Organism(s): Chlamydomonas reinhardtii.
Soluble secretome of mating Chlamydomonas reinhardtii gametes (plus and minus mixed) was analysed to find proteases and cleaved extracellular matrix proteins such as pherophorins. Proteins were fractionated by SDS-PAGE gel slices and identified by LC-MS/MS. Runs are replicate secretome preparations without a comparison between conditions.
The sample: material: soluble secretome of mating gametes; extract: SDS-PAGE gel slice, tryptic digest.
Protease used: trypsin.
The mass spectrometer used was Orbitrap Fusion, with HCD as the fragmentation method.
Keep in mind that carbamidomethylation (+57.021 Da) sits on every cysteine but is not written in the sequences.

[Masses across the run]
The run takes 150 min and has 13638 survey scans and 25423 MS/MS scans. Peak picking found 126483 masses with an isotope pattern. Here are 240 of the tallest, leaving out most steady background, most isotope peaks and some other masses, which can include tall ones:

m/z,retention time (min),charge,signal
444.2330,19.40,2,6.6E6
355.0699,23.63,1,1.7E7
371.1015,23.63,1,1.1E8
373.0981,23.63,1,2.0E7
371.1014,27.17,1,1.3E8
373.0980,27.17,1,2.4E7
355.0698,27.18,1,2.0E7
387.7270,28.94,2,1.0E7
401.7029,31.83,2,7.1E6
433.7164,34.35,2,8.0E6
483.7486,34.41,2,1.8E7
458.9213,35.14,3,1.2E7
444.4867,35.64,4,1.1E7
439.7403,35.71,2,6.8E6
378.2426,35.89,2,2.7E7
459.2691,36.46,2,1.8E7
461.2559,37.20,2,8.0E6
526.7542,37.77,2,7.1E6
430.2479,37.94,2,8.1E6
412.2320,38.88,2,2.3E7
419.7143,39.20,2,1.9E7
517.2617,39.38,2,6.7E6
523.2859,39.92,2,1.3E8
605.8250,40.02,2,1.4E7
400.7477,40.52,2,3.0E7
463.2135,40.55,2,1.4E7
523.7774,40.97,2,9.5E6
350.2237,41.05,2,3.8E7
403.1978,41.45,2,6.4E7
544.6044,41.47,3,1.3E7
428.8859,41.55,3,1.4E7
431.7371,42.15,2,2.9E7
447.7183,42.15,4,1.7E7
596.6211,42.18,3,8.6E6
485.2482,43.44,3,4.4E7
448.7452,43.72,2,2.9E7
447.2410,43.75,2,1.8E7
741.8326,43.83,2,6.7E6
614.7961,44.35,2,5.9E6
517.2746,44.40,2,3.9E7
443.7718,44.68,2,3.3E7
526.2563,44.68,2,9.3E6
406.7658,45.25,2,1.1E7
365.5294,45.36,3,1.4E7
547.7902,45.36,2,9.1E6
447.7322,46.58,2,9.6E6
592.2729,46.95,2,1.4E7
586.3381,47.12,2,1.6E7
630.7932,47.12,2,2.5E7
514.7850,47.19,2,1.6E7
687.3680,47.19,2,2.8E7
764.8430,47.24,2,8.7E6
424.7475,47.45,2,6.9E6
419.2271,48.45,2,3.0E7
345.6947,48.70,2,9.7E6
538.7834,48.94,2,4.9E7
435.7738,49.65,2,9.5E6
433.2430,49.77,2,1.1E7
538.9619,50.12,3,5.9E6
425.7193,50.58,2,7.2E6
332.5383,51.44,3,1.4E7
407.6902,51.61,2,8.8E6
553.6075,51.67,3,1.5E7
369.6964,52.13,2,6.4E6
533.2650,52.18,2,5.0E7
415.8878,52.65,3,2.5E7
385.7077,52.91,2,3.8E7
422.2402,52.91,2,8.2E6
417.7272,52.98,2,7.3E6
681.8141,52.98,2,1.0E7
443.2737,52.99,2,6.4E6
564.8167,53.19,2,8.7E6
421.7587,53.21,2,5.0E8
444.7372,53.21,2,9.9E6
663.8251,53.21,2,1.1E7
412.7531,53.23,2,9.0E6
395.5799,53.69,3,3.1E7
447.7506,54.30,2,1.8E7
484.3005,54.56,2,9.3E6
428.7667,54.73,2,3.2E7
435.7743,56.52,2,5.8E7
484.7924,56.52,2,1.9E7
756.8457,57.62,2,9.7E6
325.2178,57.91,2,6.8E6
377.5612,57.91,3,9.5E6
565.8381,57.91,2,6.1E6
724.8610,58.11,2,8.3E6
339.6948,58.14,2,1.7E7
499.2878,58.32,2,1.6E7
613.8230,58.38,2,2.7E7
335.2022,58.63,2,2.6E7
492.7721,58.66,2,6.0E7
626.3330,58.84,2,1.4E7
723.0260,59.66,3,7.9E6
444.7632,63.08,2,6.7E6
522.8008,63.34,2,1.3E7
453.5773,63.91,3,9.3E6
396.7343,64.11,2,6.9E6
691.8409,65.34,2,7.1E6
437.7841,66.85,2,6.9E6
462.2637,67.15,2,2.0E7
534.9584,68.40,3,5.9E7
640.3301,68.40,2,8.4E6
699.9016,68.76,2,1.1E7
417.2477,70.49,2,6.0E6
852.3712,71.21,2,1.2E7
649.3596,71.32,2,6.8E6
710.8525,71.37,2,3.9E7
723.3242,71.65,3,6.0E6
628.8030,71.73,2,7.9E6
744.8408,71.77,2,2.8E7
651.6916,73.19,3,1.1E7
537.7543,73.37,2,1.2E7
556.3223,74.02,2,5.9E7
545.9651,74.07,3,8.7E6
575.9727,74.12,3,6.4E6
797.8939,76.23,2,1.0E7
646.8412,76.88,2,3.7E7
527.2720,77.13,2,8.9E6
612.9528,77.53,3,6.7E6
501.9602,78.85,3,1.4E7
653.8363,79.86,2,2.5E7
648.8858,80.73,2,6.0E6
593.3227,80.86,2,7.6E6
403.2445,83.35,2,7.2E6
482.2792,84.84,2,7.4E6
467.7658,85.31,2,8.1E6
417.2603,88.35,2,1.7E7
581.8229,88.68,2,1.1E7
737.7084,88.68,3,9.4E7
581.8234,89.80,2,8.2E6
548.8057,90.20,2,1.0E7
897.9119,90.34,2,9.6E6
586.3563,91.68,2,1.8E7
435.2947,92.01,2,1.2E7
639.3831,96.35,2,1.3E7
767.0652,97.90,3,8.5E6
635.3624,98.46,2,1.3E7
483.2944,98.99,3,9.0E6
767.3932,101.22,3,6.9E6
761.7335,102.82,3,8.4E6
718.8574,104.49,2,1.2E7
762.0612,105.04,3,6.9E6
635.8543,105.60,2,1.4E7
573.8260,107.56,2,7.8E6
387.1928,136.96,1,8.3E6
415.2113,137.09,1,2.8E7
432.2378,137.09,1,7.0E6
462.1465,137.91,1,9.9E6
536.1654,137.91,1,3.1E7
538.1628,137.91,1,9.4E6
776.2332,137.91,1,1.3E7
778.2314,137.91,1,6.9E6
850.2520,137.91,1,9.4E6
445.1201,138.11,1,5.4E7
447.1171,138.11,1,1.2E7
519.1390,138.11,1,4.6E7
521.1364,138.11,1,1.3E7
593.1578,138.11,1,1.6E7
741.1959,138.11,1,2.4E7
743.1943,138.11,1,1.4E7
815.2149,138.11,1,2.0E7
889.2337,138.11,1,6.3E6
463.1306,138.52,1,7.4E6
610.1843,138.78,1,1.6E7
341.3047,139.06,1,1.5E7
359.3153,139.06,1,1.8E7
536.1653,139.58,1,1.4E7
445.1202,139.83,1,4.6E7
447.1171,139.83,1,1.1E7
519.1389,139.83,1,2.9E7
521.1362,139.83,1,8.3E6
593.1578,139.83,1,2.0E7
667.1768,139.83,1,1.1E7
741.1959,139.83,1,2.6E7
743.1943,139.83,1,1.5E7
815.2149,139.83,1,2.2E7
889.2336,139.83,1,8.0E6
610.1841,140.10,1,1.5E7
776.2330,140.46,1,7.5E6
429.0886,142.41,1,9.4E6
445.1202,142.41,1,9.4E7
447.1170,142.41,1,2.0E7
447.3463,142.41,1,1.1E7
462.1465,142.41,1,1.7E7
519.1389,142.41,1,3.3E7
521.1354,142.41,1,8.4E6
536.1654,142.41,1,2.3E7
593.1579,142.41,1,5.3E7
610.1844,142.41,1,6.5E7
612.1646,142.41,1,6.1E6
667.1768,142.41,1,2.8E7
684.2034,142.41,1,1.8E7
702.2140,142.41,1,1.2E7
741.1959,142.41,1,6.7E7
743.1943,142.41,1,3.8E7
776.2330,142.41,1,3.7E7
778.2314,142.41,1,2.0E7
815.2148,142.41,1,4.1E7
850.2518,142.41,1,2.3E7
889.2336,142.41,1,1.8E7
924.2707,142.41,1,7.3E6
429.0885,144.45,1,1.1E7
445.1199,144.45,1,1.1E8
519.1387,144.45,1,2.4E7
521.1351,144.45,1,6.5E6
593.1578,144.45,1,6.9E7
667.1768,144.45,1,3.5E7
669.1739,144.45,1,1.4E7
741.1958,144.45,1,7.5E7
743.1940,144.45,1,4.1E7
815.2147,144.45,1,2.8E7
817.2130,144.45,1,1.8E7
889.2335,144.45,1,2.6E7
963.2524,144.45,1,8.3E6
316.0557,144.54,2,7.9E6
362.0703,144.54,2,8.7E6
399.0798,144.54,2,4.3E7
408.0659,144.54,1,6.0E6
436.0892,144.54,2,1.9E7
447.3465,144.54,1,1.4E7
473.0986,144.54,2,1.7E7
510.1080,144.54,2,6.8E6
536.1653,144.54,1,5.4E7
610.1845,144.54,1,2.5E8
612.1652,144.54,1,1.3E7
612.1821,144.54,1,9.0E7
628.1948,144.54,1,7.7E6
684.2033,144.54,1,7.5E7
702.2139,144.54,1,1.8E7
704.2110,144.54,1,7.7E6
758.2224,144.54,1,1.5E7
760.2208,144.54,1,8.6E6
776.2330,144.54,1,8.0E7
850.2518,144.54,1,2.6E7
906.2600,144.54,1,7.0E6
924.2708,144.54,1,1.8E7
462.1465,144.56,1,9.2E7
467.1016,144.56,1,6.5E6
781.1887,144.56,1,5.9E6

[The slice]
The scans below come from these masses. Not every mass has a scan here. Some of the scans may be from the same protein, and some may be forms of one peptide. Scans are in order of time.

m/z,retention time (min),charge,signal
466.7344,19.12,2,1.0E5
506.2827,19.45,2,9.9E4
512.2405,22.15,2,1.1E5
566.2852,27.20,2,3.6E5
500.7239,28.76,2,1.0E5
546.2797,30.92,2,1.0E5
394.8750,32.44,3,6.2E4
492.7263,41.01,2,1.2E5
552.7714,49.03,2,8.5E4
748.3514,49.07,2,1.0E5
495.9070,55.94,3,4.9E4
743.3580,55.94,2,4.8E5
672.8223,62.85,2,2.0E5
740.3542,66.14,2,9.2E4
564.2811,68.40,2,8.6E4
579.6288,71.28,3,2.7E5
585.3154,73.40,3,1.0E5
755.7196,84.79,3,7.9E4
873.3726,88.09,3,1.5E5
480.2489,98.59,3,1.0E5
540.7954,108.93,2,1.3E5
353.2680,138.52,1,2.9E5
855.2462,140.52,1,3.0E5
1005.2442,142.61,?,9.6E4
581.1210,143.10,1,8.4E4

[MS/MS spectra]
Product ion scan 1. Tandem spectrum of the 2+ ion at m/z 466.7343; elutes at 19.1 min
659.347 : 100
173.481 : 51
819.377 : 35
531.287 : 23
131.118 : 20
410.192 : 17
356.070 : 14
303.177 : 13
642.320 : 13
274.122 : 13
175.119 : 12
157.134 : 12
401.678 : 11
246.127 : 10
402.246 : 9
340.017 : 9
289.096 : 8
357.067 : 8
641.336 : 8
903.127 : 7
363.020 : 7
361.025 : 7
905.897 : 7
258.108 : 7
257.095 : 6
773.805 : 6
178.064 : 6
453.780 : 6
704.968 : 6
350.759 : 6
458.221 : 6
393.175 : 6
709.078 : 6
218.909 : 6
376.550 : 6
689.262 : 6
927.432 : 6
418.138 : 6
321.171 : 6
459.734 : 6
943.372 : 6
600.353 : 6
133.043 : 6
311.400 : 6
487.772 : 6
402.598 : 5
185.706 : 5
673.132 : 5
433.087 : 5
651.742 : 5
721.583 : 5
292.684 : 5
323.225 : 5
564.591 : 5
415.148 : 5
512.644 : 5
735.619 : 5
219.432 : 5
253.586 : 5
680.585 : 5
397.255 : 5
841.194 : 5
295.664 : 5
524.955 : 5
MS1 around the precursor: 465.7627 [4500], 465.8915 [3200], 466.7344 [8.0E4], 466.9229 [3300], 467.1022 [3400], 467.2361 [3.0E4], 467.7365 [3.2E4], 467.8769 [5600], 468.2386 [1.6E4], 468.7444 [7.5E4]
Fragment assignments: y5 (659.347); y6 (819.377); y4 (531.287); y6++ (410.192); y2 (303.177); y5-NH3 (642.320); b2 (274.122); y1 (175.119); y6-NH3++ (401.678); a2 (246.127); y3 (402.246); CQ internal (289.096); y5-H2O (641.336); QE internal (258.108); precursor-NH3++ (458.221); CQE internal (418.138); y5-H2O++ (321.171); Imm-C(cam) (133.043)
Possible sequences:
1. LCQEVQR (99%)
From: 3'(2'),5'-bisphosphate nucleotidase (CHLRE_01g030250v5, A8HQG9)

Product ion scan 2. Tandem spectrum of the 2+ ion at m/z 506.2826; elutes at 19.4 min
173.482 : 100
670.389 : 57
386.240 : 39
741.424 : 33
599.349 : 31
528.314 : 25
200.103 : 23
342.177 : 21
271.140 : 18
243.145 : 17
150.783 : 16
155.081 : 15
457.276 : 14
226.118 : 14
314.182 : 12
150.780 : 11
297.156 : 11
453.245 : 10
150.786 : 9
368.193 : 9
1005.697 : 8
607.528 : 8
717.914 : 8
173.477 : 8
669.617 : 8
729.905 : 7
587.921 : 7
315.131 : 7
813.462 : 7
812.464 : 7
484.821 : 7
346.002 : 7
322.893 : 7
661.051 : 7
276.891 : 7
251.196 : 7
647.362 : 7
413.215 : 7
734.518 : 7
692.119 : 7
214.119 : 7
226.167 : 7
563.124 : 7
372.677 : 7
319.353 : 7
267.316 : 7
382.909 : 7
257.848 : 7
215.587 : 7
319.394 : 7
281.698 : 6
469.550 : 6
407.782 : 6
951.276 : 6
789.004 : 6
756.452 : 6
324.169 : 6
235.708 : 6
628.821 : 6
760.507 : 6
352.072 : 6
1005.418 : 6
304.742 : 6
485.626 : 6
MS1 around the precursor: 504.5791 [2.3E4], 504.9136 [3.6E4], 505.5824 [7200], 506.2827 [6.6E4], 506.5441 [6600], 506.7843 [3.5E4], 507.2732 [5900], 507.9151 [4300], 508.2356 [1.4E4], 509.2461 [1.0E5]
Fragment assignments: y8 (670.389); y4 (386.240); y9 (741.424); y7 (599.349); y6 (528.314); b3 (200.103); b5 (342.177); b4 (271.140); a4 (243.145); y5 (457.276); a5 (314.182); y10 isotope (813.462); y10 (812.464); b6 (413.215); AAA internal (214.119); b5-H2O (324.169)
Possible sequences:
1. AGAAAAAAAPAAK (99%)
From: YbaK/aminoacyl-tRNA synthetase-associated domain-containing protein (CHLRE_10g425950v5, A0A2K3D9I0)

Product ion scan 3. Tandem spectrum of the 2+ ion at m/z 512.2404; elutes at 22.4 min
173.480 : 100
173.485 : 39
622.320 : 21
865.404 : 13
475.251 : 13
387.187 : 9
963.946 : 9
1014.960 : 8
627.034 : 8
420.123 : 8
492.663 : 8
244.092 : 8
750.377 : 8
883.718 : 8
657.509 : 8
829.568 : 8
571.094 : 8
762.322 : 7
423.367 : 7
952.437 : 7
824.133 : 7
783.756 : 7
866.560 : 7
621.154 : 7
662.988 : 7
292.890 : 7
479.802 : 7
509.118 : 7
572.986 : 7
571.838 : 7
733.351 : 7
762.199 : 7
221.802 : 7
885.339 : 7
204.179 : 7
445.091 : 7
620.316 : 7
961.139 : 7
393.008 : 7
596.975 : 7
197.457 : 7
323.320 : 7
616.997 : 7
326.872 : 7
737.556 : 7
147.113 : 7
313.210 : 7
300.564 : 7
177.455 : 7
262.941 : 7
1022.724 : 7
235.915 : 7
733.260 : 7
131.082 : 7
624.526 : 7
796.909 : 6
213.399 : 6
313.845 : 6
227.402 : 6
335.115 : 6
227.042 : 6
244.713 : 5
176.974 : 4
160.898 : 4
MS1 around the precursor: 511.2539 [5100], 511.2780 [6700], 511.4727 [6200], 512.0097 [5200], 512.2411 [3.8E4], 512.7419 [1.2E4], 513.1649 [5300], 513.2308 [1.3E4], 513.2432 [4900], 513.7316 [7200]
Fragment assignments: y5 (622.320); y7 (865.404); y4 (475.251); y3-NH3 (387.187); y6 (750.377); y8 (952.437); y6-NH3 (733.351); y1 (147.113); a2 (131.082)
Possible sequences:
1. ASDQFAQEK (99%)
From: Ubiquitin thioesterase (CHLRE_10g441500v5, A8IIC5)

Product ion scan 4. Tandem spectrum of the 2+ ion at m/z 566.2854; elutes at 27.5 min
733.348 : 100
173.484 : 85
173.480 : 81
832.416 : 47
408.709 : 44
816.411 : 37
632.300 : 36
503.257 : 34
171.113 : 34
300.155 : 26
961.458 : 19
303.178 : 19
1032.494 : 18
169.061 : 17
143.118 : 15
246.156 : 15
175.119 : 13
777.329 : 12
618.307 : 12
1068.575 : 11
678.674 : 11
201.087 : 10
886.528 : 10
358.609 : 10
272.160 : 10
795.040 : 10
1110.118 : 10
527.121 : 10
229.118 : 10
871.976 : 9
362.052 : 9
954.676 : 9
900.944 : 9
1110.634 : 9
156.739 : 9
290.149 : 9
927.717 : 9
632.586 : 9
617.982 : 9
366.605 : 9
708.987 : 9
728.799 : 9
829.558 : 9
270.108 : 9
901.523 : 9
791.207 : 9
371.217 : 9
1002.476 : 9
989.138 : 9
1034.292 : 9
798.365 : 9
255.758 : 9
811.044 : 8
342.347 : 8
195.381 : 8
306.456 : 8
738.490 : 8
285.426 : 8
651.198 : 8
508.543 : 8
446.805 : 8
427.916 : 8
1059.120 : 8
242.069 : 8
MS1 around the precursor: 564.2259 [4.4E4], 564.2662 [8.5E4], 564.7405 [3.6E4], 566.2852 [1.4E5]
Fragment assignments: y7 (733.348); y8 (832.416); y6 (632.300); y5 (503.257); b2 (171.113); b3 (300.155); y9 (961.458); y10 (1032.494); a2 (143.118); y2 (246.156); y1 (175.119); a3 (272.160)
Possible sequences:
1. VAEVTEGAEAR (99%)
From: 3'(2'),5'-bisphosphate nucleotidase (CHLRE_01g030250v5, A8HQG9)

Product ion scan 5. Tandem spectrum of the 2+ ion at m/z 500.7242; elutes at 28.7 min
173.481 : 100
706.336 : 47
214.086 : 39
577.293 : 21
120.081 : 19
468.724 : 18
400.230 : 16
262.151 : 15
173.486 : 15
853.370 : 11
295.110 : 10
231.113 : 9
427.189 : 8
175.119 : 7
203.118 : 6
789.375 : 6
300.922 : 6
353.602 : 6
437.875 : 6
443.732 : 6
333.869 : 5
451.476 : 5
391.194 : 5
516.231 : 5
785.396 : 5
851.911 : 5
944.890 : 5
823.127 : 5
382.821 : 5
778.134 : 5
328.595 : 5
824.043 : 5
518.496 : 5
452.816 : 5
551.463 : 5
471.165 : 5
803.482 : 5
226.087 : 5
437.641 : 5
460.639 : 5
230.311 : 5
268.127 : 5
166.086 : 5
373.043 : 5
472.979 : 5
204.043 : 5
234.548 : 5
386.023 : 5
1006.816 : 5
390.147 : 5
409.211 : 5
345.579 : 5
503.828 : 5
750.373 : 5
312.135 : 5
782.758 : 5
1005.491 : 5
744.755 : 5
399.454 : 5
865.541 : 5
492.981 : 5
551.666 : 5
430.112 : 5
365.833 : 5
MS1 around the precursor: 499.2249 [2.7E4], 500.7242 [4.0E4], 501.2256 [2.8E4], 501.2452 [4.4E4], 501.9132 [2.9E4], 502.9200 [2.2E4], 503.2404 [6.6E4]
Fragment assignments: y6 (706.336); y5 (577.293); Imm-F (120.081); precursor-CH4SO++ (468.724); y2 (262.151); y7 (853.370); b2 (295.110); b2-CH4SO (231.113); y7++ (427.189); y1 (175.119); y7-CH4SO (789.375); y3 (391.194)
Possible sequences:
1. FM[Oxidation]ESVESR (99%)
From: 3'(2'),5'-bisphosphate nucleotidase (CHLRE_01g030250v5, A8HQG9)

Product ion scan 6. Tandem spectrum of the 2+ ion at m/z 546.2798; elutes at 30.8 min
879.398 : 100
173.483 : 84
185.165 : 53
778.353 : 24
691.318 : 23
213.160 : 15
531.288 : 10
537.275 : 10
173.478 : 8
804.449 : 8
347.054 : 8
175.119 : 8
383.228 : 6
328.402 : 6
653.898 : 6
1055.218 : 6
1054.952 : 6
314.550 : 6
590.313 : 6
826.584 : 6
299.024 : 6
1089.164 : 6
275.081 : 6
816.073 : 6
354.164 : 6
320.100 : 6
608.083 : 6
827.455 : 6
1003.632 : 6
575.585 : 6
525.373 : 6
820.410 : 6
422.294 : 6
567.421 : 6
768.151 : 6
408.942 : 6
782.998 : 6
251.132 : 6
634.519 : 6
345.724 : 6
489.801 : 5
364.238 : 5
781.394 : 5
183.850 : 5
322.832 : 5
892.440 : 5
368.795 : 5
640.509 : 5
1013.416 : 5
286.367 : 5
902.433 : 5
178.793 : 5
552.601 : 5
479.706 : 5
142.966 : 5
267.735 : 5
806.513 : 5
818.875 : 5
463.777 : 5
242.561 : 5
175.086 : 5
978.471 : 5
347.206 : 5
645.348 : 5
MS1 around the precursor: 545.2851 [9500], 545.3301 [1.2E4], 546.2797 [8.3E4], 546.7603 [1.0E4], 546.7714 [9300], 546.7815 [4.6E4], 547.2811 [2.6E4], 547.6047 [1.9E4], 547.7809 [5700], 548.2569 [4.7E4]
Fragment assignments: y7 (879.398); a2 (185.165); y6 (778.353); y5 (691.318); b2 (213.160); y4 (531.288); precursor-H2O++ (537.275); y1 (175.119); b4-H2O (383.228); y8 (978.471)
Possible sequences:
1. LVTSCEVQR (99%)
From: Ubiquitin thioesterase (CHLRE_10g441500v5, A8IIC5)

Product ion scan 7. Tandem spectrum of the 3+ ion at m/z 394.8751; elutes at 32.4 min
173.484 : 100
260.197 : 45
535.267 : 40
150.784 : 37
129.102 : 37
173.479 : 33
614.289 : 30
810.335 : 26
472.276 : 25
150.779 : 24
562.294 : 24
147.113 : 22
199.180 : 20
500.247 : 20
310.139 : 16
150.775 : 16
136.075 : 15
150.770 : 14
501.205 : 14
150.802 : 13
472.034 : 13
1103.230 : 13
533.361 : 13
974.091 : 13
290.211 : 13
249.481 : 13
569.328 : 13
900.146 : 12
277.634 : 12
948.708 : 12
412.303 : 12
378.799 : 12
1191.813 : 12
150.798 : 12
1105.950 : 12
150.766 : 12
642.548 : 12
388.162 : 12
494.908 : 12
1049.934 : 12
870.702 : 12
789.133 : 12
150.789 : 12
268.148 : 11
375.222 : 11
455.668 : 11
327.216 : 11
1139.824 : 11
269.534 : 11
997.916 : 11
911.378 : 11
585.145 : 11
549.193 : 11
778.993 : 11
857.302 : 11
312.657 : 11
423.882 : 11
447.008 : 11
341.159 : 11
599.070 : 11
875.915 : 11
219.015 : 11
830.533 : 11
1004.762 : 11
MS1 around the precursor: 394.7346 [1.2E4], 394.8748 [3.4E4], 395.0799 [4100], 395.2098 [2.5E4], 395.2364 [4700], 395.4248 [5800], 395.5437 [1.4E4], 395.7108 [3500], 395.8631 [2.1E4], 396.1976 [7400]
Fragment assignments: y2 (260.197); y9++ (535.267); y1-H2O (129.102); b5 (614.289); y4 (472.276); y1 (147.113); b4 (500.247); y5 (569.328); y3 (375.222)
Possible sequences:
1. IDRDNPPDLK (99%)
From: YbaK/aminoacyl-tRNA synthetase-associated domain-containing protein (CHLRE_10g425950v5, A0A2K3D9I0)

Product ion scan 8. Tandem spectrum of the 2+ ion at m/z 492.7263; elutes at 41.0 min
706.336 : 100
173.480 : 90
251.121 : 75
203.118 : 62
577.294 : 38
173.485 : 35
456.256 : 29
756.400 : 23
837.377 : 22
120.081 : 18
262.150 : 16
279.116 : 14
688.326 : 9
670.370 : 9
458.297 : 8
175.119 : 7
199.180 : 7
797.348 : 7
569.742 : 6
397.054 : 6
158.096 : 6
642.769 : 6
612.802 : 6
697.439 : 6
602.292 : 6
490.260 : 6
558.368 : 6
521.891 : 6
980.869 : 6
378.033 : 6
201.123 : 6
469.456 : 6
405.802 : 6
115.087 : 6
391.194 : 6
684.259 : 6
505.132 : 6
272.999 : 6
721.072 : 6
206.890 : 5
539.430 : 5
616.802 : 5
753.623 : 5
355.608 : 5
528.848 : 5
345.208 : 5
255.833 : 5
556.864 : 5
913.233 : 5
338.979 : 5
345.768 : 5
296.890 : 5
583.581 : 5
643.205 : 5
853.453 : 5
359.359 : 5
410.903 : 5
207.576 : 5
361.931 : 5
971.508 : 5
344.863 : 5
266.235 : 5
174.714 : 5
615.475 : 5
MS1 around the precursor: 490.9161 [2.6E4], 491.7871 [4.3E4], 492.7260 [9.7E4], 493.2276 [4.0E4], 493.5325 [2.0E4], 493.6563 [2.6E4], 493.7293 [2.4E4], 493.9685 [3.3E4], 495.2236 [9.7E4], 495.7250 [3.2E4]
Compared with scan 5, this peptide measures about 16.00 Da lighter. The peaks in common include that scan's y1, y2, y3, y5 and y6. Moved by the same mass: scan 5's b2 to 279.116, y7 to 837.377.
Fragment assignments: y6 (706.336); a2 (251.121); y5 (577.294); y7 (837.377); Imm-F (120.081); y2 (262.150); b2 (279.116); y6-H2O (688.326); y1 (175.119); y4 (490.260); y3 (391.194)
Possible sequences:
1. FMESVESR (99%)
From: 3'(2'),5'-bisphosphate nucleotidase (CHLRE_01g030250v5, A8HQG9)

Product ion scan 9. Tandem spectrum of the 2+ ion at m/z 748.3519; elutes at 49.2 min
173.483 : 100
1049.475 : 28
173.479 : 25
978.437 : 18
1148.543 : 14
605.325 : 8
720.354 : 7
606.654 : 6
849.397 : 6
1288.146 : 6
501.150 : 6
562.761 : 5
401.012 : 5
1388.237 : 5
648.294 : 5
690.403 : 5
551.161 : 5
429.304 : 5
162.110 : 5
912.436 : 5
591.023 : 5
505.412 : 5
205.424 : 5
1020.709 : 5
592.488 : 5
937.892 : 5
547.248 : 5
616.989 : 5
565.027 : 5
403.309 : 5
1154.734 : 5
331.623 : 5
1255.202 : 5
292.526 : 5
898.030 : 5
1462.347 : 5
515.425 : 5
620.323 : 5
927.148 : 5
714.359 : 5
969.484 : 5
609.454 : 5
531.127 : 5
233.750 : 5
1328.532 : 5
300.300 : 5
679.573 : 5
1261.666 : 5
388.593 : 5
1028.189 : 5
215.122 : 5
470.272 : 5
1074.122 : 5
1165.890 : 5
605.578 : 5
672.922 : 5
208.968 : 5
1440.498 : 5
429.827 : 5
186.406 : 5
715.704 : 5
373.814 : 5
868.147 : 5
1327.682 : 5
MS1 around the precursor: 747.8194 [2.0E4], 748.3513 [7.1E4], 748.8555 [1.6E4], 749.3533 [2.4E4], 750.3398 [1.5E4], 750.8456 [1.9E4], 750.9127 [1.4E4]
Fragment assignments: y9 (1049.475); y8 (978.437); y10 (1148.543); y5 (605.325); y6 (720.354); y7 (849.397); y11++ (648.294)
Possible sequences:
1. LSM[Oxidation]VAEEDSTELR (99%)
From: 3'(2'),5'-bisphosphate nucleotidase (CHLRE_01g030250v5, A8HQG9)

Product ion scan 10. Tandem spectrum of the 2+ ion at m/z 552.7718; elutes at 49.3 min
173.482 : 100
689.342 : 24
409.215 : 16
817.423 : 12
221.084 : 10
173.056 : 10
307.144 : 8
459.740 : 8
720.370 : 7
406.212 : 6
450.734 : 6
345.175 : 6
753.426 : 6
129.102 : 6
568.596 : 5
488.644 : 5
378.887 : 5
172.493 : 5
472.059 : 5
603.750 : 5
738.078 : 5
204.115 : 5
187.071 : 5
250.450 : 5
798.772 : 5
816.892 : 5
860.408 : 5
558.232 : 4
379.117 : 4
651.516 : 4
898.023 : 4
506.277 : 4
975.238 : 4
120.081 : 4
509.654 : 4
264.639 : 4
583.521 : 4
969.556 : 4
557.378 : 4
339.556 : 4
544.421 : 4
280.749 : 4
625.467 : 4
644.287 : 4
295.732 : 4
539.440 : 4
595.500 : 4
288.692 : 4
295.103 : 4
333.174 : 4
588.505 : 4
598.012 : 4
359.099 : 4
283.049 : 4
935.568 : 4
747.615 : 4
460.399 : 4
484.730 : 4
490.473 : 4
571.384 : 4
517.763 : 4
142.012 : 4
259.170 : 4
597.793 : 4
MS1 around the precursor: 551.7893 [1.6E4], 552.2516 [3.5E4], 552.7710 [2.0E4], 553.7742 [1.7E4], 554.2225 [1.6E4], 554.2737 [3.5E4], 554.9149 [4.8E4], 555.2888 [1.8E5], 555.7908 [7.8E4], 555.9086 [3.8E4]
Fragment assignments: y7++ (409.215); y7 (817.423); y8++ (459.740); y6 (720.370); y8-H2O++ (450.734); y7-CH4SO (753.426); b2 (187.071); y4 (506.277)
Possible sequences:
1. GETPDVM[Oxidation]LAR (90%)
From: Peptidase C1A papain C-terminal domain-containing protein (CHLRE_02g119900v5, A0A2K3E3Q4)

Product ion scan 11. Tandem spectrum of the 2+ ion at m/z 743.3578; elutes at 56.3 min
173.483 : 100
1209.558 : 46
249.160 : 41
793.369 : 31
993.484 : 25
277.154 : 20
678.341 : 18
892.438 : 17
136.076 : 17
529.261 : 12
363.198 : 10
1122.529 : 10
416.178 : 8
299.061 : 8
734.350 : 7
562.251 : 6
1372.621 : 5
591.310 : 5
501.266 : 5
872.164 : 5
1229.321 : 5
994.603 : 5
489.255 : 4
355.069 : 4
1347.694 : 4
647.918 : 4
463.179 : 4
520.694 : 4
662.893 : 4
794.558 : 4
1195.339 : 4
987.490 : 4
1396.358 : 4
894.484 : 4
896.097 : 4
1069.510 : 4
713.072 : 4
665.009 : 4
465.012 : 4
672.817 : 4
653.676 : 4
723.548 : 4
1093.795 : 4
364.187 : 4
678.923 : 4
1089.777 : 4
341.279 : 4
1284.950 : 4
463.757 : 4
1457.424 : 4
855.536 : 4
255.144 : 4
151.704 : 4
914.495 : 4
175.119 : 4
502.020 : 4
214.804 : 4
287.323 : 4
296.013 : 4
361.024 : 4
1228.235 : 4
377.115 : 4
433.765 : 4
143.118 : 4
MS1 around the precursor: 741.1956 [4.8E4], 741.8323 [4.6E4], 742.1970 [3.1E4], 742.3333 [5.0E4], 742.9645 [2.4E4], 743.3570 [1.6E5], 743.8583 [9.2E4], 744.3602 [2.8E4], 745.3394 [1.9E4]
Fragment assignments: y11 (1209.558); a2 (249.160); y7 (793.369); y9 (993.484); b2 (277.154); y6 (678.341); y8 (892.438); Imm-Y (136.076); y3 (363.198); y10 (1122.529); precursor-H2O++ (734.350); y12 (1372.621); y5 (591.310); b3 (364.187); y1 (175.119)
Possible sequences:
1. IYSETVDSIDTSR (99%)
From: Thioredoxin reductase (CHLRE_07g355600v5, A0A2K3DLM9)

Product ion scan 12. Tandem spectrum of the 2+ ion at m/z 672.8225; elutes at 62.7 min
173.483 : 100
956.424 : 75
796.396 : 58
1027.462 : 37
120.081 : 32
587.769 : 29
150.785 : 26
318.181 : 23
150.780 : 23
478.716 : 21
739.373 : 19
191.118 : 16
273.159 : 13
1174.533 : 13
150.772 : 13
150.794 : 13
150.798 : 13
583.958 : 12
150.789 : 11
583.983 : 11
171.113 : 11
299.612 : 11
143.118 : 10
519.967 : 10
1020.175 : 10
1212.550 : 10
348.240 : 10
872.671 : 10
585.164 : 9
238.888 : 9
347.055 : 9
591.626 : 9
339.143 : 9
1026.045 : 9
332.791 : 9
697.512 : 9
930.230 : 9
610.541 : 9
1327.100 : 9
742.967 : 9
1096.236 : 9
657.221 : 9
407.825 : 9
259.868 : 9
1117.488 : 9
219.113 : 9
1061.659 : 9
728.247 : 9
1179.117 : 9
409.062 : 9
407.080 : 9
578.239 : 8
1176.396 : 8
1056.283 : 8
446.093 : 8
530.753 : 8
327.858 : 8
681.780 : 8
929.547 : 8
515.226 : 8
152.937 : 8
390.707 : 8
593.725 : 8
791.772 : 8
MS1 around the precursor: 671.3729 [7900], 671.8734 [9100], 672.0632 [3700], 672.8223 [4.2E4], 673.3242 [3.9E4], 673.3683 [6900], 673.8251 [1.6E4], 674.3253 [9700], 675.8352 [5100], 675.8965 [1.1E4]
Fragment assignments: y9 (956.424); y8 (796.396); y10 (1027.462); Imm-F (120.081); y11++ (587.769); b3 (318.181); y9++ (478.716); y7 (739.373); y11 (1174.533); b2 (171.113); a2 (143.118)
Possible sequences:
1. VAFACGGSGSLYR (90%)
From: Photosystem II stability/assembly factor (CHLRE_06g273700v5, A0A2K3DNI1)

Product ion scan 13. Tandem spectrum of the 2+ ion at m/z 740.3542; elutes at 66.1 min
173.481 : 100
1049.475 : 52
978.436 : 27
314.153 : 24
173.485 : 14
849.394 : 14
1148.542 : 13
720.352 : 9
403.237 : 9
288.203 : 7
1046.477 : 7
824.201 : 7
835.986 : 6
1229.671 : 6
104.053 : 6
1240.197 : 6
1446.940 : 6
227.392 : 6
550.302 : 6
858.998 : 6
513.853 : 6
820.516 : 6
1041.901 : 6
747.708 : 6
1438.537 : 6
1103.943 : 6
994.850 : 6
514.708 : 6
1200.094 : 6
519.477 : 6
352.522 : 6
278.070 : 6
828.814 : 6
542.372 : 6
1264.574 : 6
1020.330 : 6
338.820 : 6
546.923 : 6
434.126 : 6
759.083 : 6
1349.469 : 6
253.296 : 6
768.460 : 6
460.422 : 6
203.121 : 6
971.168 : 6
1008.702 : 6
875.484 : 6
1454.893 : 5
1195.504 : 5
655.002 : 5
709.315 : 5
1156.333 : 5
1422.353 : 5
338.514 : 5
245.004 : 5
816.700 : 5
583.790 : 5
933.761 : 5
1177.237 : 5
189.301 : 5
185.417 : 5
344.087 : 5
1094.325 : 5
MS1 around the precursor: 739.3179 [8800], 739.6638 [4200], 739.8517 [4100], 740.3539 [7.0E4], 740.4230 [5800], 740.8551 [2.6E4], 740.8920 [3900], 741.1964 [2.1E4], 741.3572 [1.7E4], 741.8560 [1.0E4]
Against scan 9, the neutral mass is about 16.00 Da lighter. Shared peaks include scan 9's y6, y7, y8, y9 and y10.
Fragment assignments: y9 (1049.475); y8 (978.436); b3-H2O (314.153); y7 (849.394); y10 (1148.542); y6 (720.352); y2 (288.203); Imm-M (104.053)
Possible sequences:
1. LSMVAEEDSTELR (99%)
From: 3'(2'),5'-bisphosphate nucleotidase (CHLRE_01g030250v5, A8HQG9)

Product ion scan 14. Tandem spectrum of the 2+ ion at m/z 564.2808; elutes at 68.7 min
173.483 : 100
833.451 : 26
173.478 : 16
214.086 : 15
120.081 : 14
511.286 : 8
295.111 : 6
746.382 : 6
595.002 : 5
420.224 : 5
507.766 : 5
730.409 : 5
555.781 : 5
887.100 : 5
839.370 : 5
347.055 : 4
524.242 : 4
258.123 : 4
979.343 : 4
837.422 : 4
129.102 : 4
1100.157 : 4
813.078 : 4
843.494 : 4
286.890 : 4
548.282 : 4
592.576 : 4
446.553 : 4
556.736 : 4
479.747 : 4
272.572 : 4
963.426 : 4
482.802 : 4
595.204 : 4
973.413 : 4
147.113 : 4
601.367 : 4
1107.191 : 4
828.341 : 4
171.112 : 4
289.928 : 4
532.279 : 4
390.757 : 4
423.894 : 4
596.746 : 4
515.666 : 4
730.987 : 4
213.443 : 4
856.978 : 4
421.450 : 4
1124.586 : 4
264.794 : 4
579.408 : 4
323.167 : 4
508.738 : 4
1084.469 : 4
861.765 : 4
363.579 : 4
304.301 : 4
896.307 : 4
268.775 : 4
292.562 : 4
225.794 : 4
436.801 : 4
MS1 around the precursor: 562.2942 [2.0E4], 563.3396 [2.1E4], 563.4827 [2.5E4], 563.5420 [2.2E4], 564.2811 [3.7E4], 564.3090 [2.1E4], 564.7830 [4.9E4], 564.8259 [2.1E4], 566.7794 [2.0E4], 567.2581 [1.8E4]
Fragment assignments: y7 (833.451); Imm-F (120.081); b2 (295.111); y3 (420.224); y1-H2O (129.102); y4 (548.282); y1 (147.113); precursor-CH4SO++ (532.279)
Possible sequences:
1. FM[Oxidation]SVVQSWK (99%)
From: Ubiquitin thioesterase (CHLRE_10g441500v5, A8IIC5)

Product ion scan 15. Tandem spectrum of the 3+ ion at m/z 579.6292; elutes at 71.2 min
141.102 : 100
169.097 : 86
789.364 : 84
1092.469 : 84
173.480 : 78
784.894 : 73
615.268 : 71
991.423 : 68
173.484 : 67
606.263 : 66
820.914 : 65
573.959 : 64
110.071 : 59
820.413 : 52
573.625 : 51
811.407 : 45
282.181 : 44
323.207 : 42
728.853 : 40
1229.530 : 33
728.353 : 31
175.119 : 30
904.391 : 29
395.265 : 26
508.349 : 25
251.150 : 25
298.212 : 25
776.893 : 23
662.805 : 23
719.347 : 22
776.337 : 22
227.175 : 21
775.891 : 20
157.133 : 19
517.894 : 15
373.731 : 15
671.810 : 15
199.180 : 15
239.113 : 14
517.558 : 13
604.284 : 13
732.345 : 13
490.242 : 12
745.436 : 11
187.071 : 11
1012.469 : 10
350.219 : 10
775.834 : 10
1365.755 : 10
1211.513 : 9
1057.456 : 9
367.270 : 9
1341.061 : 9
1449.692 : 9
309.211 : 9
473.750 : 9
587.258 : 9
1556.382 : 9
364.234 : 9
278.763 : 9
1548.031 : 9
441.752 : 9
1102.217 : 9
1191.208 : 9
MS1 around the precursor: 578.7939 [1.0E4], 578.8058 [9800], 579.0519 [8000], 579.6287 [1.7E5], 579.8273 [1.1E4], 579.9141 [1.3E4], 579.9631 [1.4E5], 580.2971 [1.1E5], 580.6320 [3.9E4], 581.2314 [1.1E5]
Fragment assignments: a2 (141.102); b2 (169.097); y7 (789.364); y10 (1092.469); y14++ (784.894); y11++ (615.268); y9 (991.423); y11-H2O++ (606.263); y15++ isotope (820.914); precursor-NH3+++ (573.959); Imm-H (110.071); y15++ (820.413); precursor-H2O+++ (573.625); y15-H2O++ (811.407); b3 (282.181); b6++ (323.207); y13++ isotope (728.853); y11 (1229.530); y13++ (728.353); y1 (175.119); y8 (904.391); b4 (395.265); b5 (508.349); LH internal (251.150); AIL internal (298.212); y12-H2O++ (662.805); y13-H2O++ (719.347); IL internal (227.175); y14-H2O++ (775.891); b7++ (373.731); y12++ (671.810); IL-CO internal (199.180); HT internal (239.113); y4 (604.284); y6 (732.345); y3 (490.242); y11-H2O (1211.513); a4 (367.270); y4-NH3 (587.258); LLH internal (364.234)
Possible sequences:
1. PAILLHTSDGGANWER (99%)
From: Photosystem II stability/assembly factor (CHLRE_06g273700v5, A0A2K3DNI1)

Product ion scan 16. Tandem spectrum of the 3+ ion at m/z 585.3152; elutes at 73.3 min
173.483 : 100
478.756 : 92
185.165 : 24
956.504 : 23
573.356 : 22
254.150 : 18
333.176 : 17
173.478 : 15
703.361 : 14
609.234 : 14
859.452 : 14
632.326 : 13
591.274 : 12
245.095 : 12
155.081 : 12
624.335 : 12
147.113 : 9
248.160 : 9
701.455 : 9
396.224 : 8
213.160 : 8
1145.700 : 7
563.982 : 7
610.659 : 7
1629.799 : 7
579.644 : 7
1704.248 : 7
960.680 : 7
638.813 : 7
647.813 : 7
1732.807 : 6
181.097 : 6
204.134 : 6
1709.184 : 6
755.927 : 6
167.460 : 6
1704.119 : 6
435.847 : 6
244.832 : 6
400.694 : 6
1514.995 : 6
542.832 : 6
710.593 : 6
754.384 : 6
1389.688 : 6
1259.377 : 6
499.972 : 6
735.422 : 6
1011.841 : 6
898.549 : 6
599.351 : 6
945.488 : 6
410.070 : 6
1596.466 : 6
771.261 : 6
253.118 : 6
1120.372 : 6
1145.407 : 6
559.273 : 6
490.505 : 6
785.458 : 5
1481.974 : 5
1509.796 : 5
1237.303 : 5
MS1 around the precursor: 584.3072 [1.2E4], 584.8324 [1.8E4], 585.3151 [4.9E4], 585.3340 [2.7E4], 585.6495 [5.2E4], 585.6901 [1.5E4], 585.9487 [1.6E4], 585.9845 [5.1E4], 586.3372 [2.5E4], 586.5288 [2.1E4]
Fragment assignments: none made
Possible sequences: unknown

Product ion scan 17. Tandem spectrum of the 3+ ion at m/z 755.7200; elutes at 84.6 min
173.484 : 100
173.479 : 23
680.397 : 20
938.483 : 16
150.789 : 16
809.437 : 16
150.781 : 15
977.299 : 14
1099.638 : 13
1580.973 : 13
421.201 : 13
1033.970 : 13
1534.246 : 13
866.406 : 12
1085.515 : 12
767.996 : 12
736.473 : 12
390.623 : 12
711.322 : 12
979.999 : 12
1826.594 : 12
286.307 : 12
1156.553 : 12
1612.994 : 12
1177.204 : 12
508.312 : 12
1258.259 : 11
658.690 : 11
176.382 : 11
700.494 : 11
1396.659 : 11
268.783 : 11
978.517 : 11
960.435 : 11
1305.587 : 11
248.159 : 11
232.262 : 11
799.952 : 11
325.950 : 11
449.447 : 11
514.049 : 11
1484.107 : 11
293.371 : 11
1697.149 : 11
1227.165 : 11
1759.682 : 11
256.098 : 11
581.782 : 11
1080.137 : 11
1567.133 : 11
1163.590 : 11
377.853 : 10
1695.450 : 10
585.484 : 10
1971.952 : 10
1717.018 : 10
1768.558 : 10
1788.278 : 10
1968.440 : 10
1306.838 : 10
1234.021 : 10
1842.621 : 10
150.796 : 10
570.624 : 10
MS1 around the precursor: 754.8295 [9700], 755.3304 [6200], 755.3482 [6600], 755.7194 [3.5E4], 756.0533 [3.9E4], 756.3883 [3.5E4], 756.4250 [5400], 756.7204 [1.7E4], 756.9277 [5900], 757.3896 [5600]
Fragment assignments: y6 (680.397); y8 (938.483); y7 (809.437); y9 (1085.515); b7 (736.473); y10 (1156.553); y4 (508.312); y2 (248.159)
Possible sequences:
1. NKPIAVIGGGDSAM[Oxidation]EEATFLTK (90%)
From: Thioredoxin reductase (CHLRE_07g355600v5, A0A2K3DLM9)

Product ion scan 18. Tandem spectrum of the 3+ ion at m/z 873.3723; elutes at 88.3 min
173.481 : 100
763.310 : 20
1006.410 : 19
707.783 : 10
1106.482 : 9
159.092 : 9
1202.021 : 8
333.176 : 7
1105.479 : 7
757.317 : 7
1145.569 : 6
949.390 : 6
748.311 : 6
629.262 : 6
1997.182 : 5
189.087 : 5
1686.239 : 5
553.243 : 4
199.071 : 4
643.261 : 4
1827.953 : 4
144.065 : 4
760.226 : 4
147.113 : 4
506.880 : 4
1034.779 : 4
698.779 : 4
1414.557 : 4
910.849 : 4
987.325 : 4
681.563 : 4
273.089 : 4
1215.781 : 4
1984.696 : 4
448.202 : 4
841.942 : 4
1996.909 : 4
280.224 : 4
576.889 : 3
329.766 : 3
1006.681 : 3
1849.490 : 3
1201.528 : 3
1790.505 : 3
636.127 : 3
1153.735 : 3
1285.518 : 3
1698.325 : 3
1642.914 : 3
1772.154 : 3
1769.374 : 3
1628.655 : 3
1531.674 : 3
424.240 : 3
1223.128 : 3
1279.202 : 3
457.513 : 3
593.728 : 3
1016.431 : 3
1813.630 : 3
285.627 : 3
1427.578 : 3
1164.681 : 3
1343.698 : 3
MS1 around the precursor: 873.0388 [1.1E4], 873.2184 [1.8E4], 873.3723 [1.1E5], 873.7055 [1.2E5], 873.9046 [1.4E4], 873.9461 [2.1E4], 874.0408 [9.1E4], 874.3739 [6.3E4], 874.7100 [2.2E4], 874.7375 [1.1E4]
Fragment assignments: y7 (763.310); y9 (1006.410); b13++ (707.783); y10 isotope (1106.482); Imm-W (159.092); y3 (333.176); y10 (1105.479); b14++ (757.317); y8 (949.390); b14-H2O++ (748.311); a2 (189.087); y10++ (553.243); b2-H2O (199.071); b12++ (643.261); y1 (147.113); b13-H2O++ (698.779); b13 (1414.557); y4 (448.202); b12 (1285.518); b11++ (593.728)
Possible sequences:
1. DTSGDTELDHDVEVVGWGEEDGEK (90%)
From: Peptidase C1A papain C-terminal domain-containing protein (CHLRE_02g119900v5, A0A2K3E3Q4)

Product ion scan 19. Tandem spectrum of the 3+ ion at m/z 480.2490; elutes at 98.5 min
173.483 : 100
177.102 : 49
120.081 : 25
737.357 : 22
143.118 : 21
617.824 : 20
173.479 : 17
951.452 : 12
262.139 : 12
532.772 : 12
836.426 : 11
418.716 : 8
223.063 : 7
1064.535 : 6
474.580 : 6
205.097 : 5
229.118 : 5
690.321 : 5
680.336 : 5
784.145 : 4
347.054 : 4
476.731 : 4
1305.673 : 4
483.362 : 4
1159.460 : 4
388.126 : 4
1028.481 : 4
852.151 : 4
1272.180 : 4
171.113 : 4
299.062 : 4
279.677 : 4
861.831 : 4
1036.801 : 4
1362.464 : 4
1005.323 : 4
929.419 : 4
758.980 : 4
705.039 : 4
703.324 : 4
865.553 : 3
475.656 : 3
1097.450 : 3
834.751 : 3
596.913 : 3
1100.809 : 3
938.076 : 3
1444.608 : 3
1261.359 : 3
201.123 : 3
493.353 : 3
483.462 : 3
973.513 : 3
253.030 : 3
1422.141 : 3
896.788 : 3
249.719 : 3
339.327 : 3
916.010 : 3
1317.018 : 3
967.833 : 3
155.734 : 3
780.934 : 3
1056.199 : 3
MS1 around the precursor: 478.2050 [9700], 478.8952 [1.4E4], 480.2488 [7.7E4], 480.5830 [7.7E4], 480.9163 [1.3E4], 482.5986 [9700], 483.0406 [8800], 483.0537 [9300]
Fragment assignments: a2 (177.102); Imm-F (120.081); y6 (737.357); y11++ (617.824); y8 (951.452); y2 (262.139); y9++ (532.772); y7 (836.426); y7++ (418.716); y9 (1064.535); b2 (205.097); y5 (680.336)
Possible sequences:
1. GFGILDVGFRDDK (99%)
From: Photosystem II stability/assembly factor (CHLRE_06g273700v5, A0A2K3DNI1)

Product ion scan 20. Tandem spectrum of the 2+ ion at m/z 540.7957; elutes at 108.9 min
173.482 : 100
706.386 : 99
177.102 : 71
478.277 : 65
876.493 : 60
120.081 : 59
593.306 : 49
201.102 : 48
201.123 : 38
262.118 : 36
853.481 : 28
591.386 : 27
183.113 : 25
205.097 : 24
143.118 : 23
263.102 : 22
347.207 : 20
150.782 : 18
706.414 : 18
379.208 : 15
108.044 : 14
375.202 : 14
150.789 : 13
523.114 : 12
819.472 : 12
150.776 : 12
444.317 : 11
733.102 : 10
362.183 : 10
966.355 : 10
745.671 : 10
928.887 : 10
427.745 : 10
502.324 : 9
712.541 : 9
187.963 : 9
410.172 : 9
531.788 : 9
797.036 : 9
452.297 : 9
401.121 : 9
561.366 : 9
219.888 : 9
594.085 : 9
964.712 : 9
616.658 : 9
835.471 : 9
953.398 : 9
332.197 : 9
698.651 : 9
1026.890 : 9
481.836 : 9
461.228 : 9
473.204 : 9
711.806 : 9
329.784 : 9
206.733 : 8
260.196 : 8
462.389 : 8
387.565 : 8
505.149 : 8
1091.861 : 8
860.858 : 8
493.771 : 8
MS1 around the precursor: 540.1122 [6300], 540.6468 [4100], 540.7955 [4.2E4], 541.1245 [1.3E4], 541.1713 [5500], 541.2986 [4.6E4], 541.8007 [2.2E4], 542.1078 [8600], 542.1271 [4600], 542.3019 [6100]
Against scan 19, the neutral mass is about 358.15 Da lighter. Recurring here: that scan's b2. Shifted by that mass: that scan's y6 to 379.208 (y3 here), y7 to 478.277 (y4 here), y8 to 593.306 (y5 here), y9 to 706.386 (y6 here).
Fragment assignments: y6 (706.386); a2 (177.102); y4 (478.277); y8 (876.493); Imm-F (120.081); y5 (593.306); b3 (262.118); b2 (205.097); a4 (347.207); y3 (379.208); b4 (375.202); y7 (819.472); y3-NH3 (362.183); precursor-H2O++ (531.788)
Possible sequences:
1. GFGILDVGFR (99%)
From: Photosystem II stability/assembly factor (CHLRE_06g273700v5, A0A2K3DNI1)

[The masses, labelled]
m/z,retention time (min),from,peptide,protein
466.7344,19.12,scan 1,LCQEVQR,"3'(2'),5'-bisphosphate nucleotidase (A8HQG9)"
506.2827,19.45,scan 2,AGAAAAAAAPAAK,YbaK/aminoacyl-tRNA synthetase-associated domain-containing protein (A0A2K3D9I0)
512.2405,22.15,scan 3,ASDQFAQEK,Ubiquitin thioesterase (A8IIC5)
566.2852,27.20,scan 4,VAEVTEGAEAR,"3'(2'),5'-bisphosphate nucleotidase (A8HQG9)"
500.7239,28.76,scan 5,FM[Oxidation]ESVESR,"3'(2'),5'-bisphosphate nucleotidase (A8HQG9)"
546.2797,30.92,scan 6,LVTSCEVQR,Ubiquitin thioesterase (A8IIC5)
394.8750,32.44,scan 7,IDRDNPPDLK,YbaK/aminoacyl-tRNA synthetase-associated domain-containing protein (A0A2K3D9I0)
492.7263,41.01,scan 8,FMESVESR,"3'(2'),5'-bisphosphate nucleotidase (A8HQG9)"
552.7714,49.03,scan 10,GETPDVM[Oxidation]LAR,Peptidase C1A papain C-terminal domain-containing protein (A0A2K3E3Q4)
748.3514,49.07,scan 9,LSM[Oxidation]VAEEDSTELR,"3'(2'),5'-bisphosphate nucleotidase (A8HQG9)"
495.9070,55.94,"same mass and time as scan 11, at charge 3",IYSETVDSIDTSR,Thioredoxin reductase (A0A2K3DLM9)
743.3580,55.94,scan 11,IYSETVDSIDTSR,Thioredoxin reductase (A0A2K3DLM9)
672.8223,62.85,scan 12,VAFACGGSGSLYR,Photosystem II stability/assembly factor (A0A2K3DNI1)
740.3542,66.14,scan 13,LSMVAEEDSTELR,"3'(2'),5'-bisphosphate nucleotidase (A8HQG9)"
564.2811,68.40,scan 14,FM[Oxidation]SVVQSWK,Ubiquitin thioesterase (A8IIC5)
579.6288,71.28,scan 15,PAILLHTSDGGANWER,Photosystem II stability/assembly factor (A0A2K3DNI1)
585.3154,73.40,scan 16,unknown,-
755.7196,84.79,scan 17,NKPIAVIGGGDSAM[Oxidation]EEATFLTK,Thioredoxin reductase (A0A2K3DLM9)
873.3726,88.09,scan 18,DTSGDTELDHDVEVVGWGEEDGEK,Peptidase C1A papain C-terminal domain-containing protein (A0A2K3E3Q4)
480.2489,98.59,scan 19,GFGILDVGFRDDK,Photosystem II stability/assembly factor (A0A2K3DNI1)
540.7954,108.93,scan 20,GFGILDVGFR,Photosystem II stability/assembly factor (A0A2K3DNI1)
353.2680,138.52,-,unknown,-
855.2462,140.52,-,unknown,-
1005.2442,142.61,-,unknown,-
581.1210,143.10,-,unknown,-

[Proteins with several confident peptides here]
- Scans 1, 4, 5, 8, 9 and 13: 4 peptides of 3'(2'),5'-bisphosphate nucleotidase (CHLRE_01g030250v5, A8HQG9). These scans cover residues 14-20, 60-72 and 216-234 of its 347 residues.
- Scans 2 and 7: 2 peptides of YbaK/aminoacyl-tRNA synthetase-associated domain-containing protein (CHLRE_10g425950v5, A0A2K3D9I0). These scans cover residues 170-179 and 208-220 of its 330 residues.
- Scans 3, 6 and 14: 3 peptides of Ubiquitin thioesterase (CHLRE_10g441500v5, A8IIC5). These scans cover residues 112-120, 150-158 and 178-186 of its 296 residues.
- Scans 10 and 18: 2 peptides of Peptidase C1A papain C-terminal domain-containing protein (CHLRE_02g119900v5, A0A2K3E3Q4). These scans cover residues 112-121 and 249-272 of its 380 residues.
- Scans 11 and 17: 2 peptides of Thioredoxin reductase (CHLRE_07g355600v5, A0A2K3DLM9). These scans cover residues 85-97 and 156-177 of its 346 residues.
- Scans 12, 15, 19 and 20: 4 peptides of Photosystem II stability/assembly factor (CHLRE_06g273700v5, A0A2K3DNI1). These scans cover residues 157-172 and 329-354 of its 403 residues.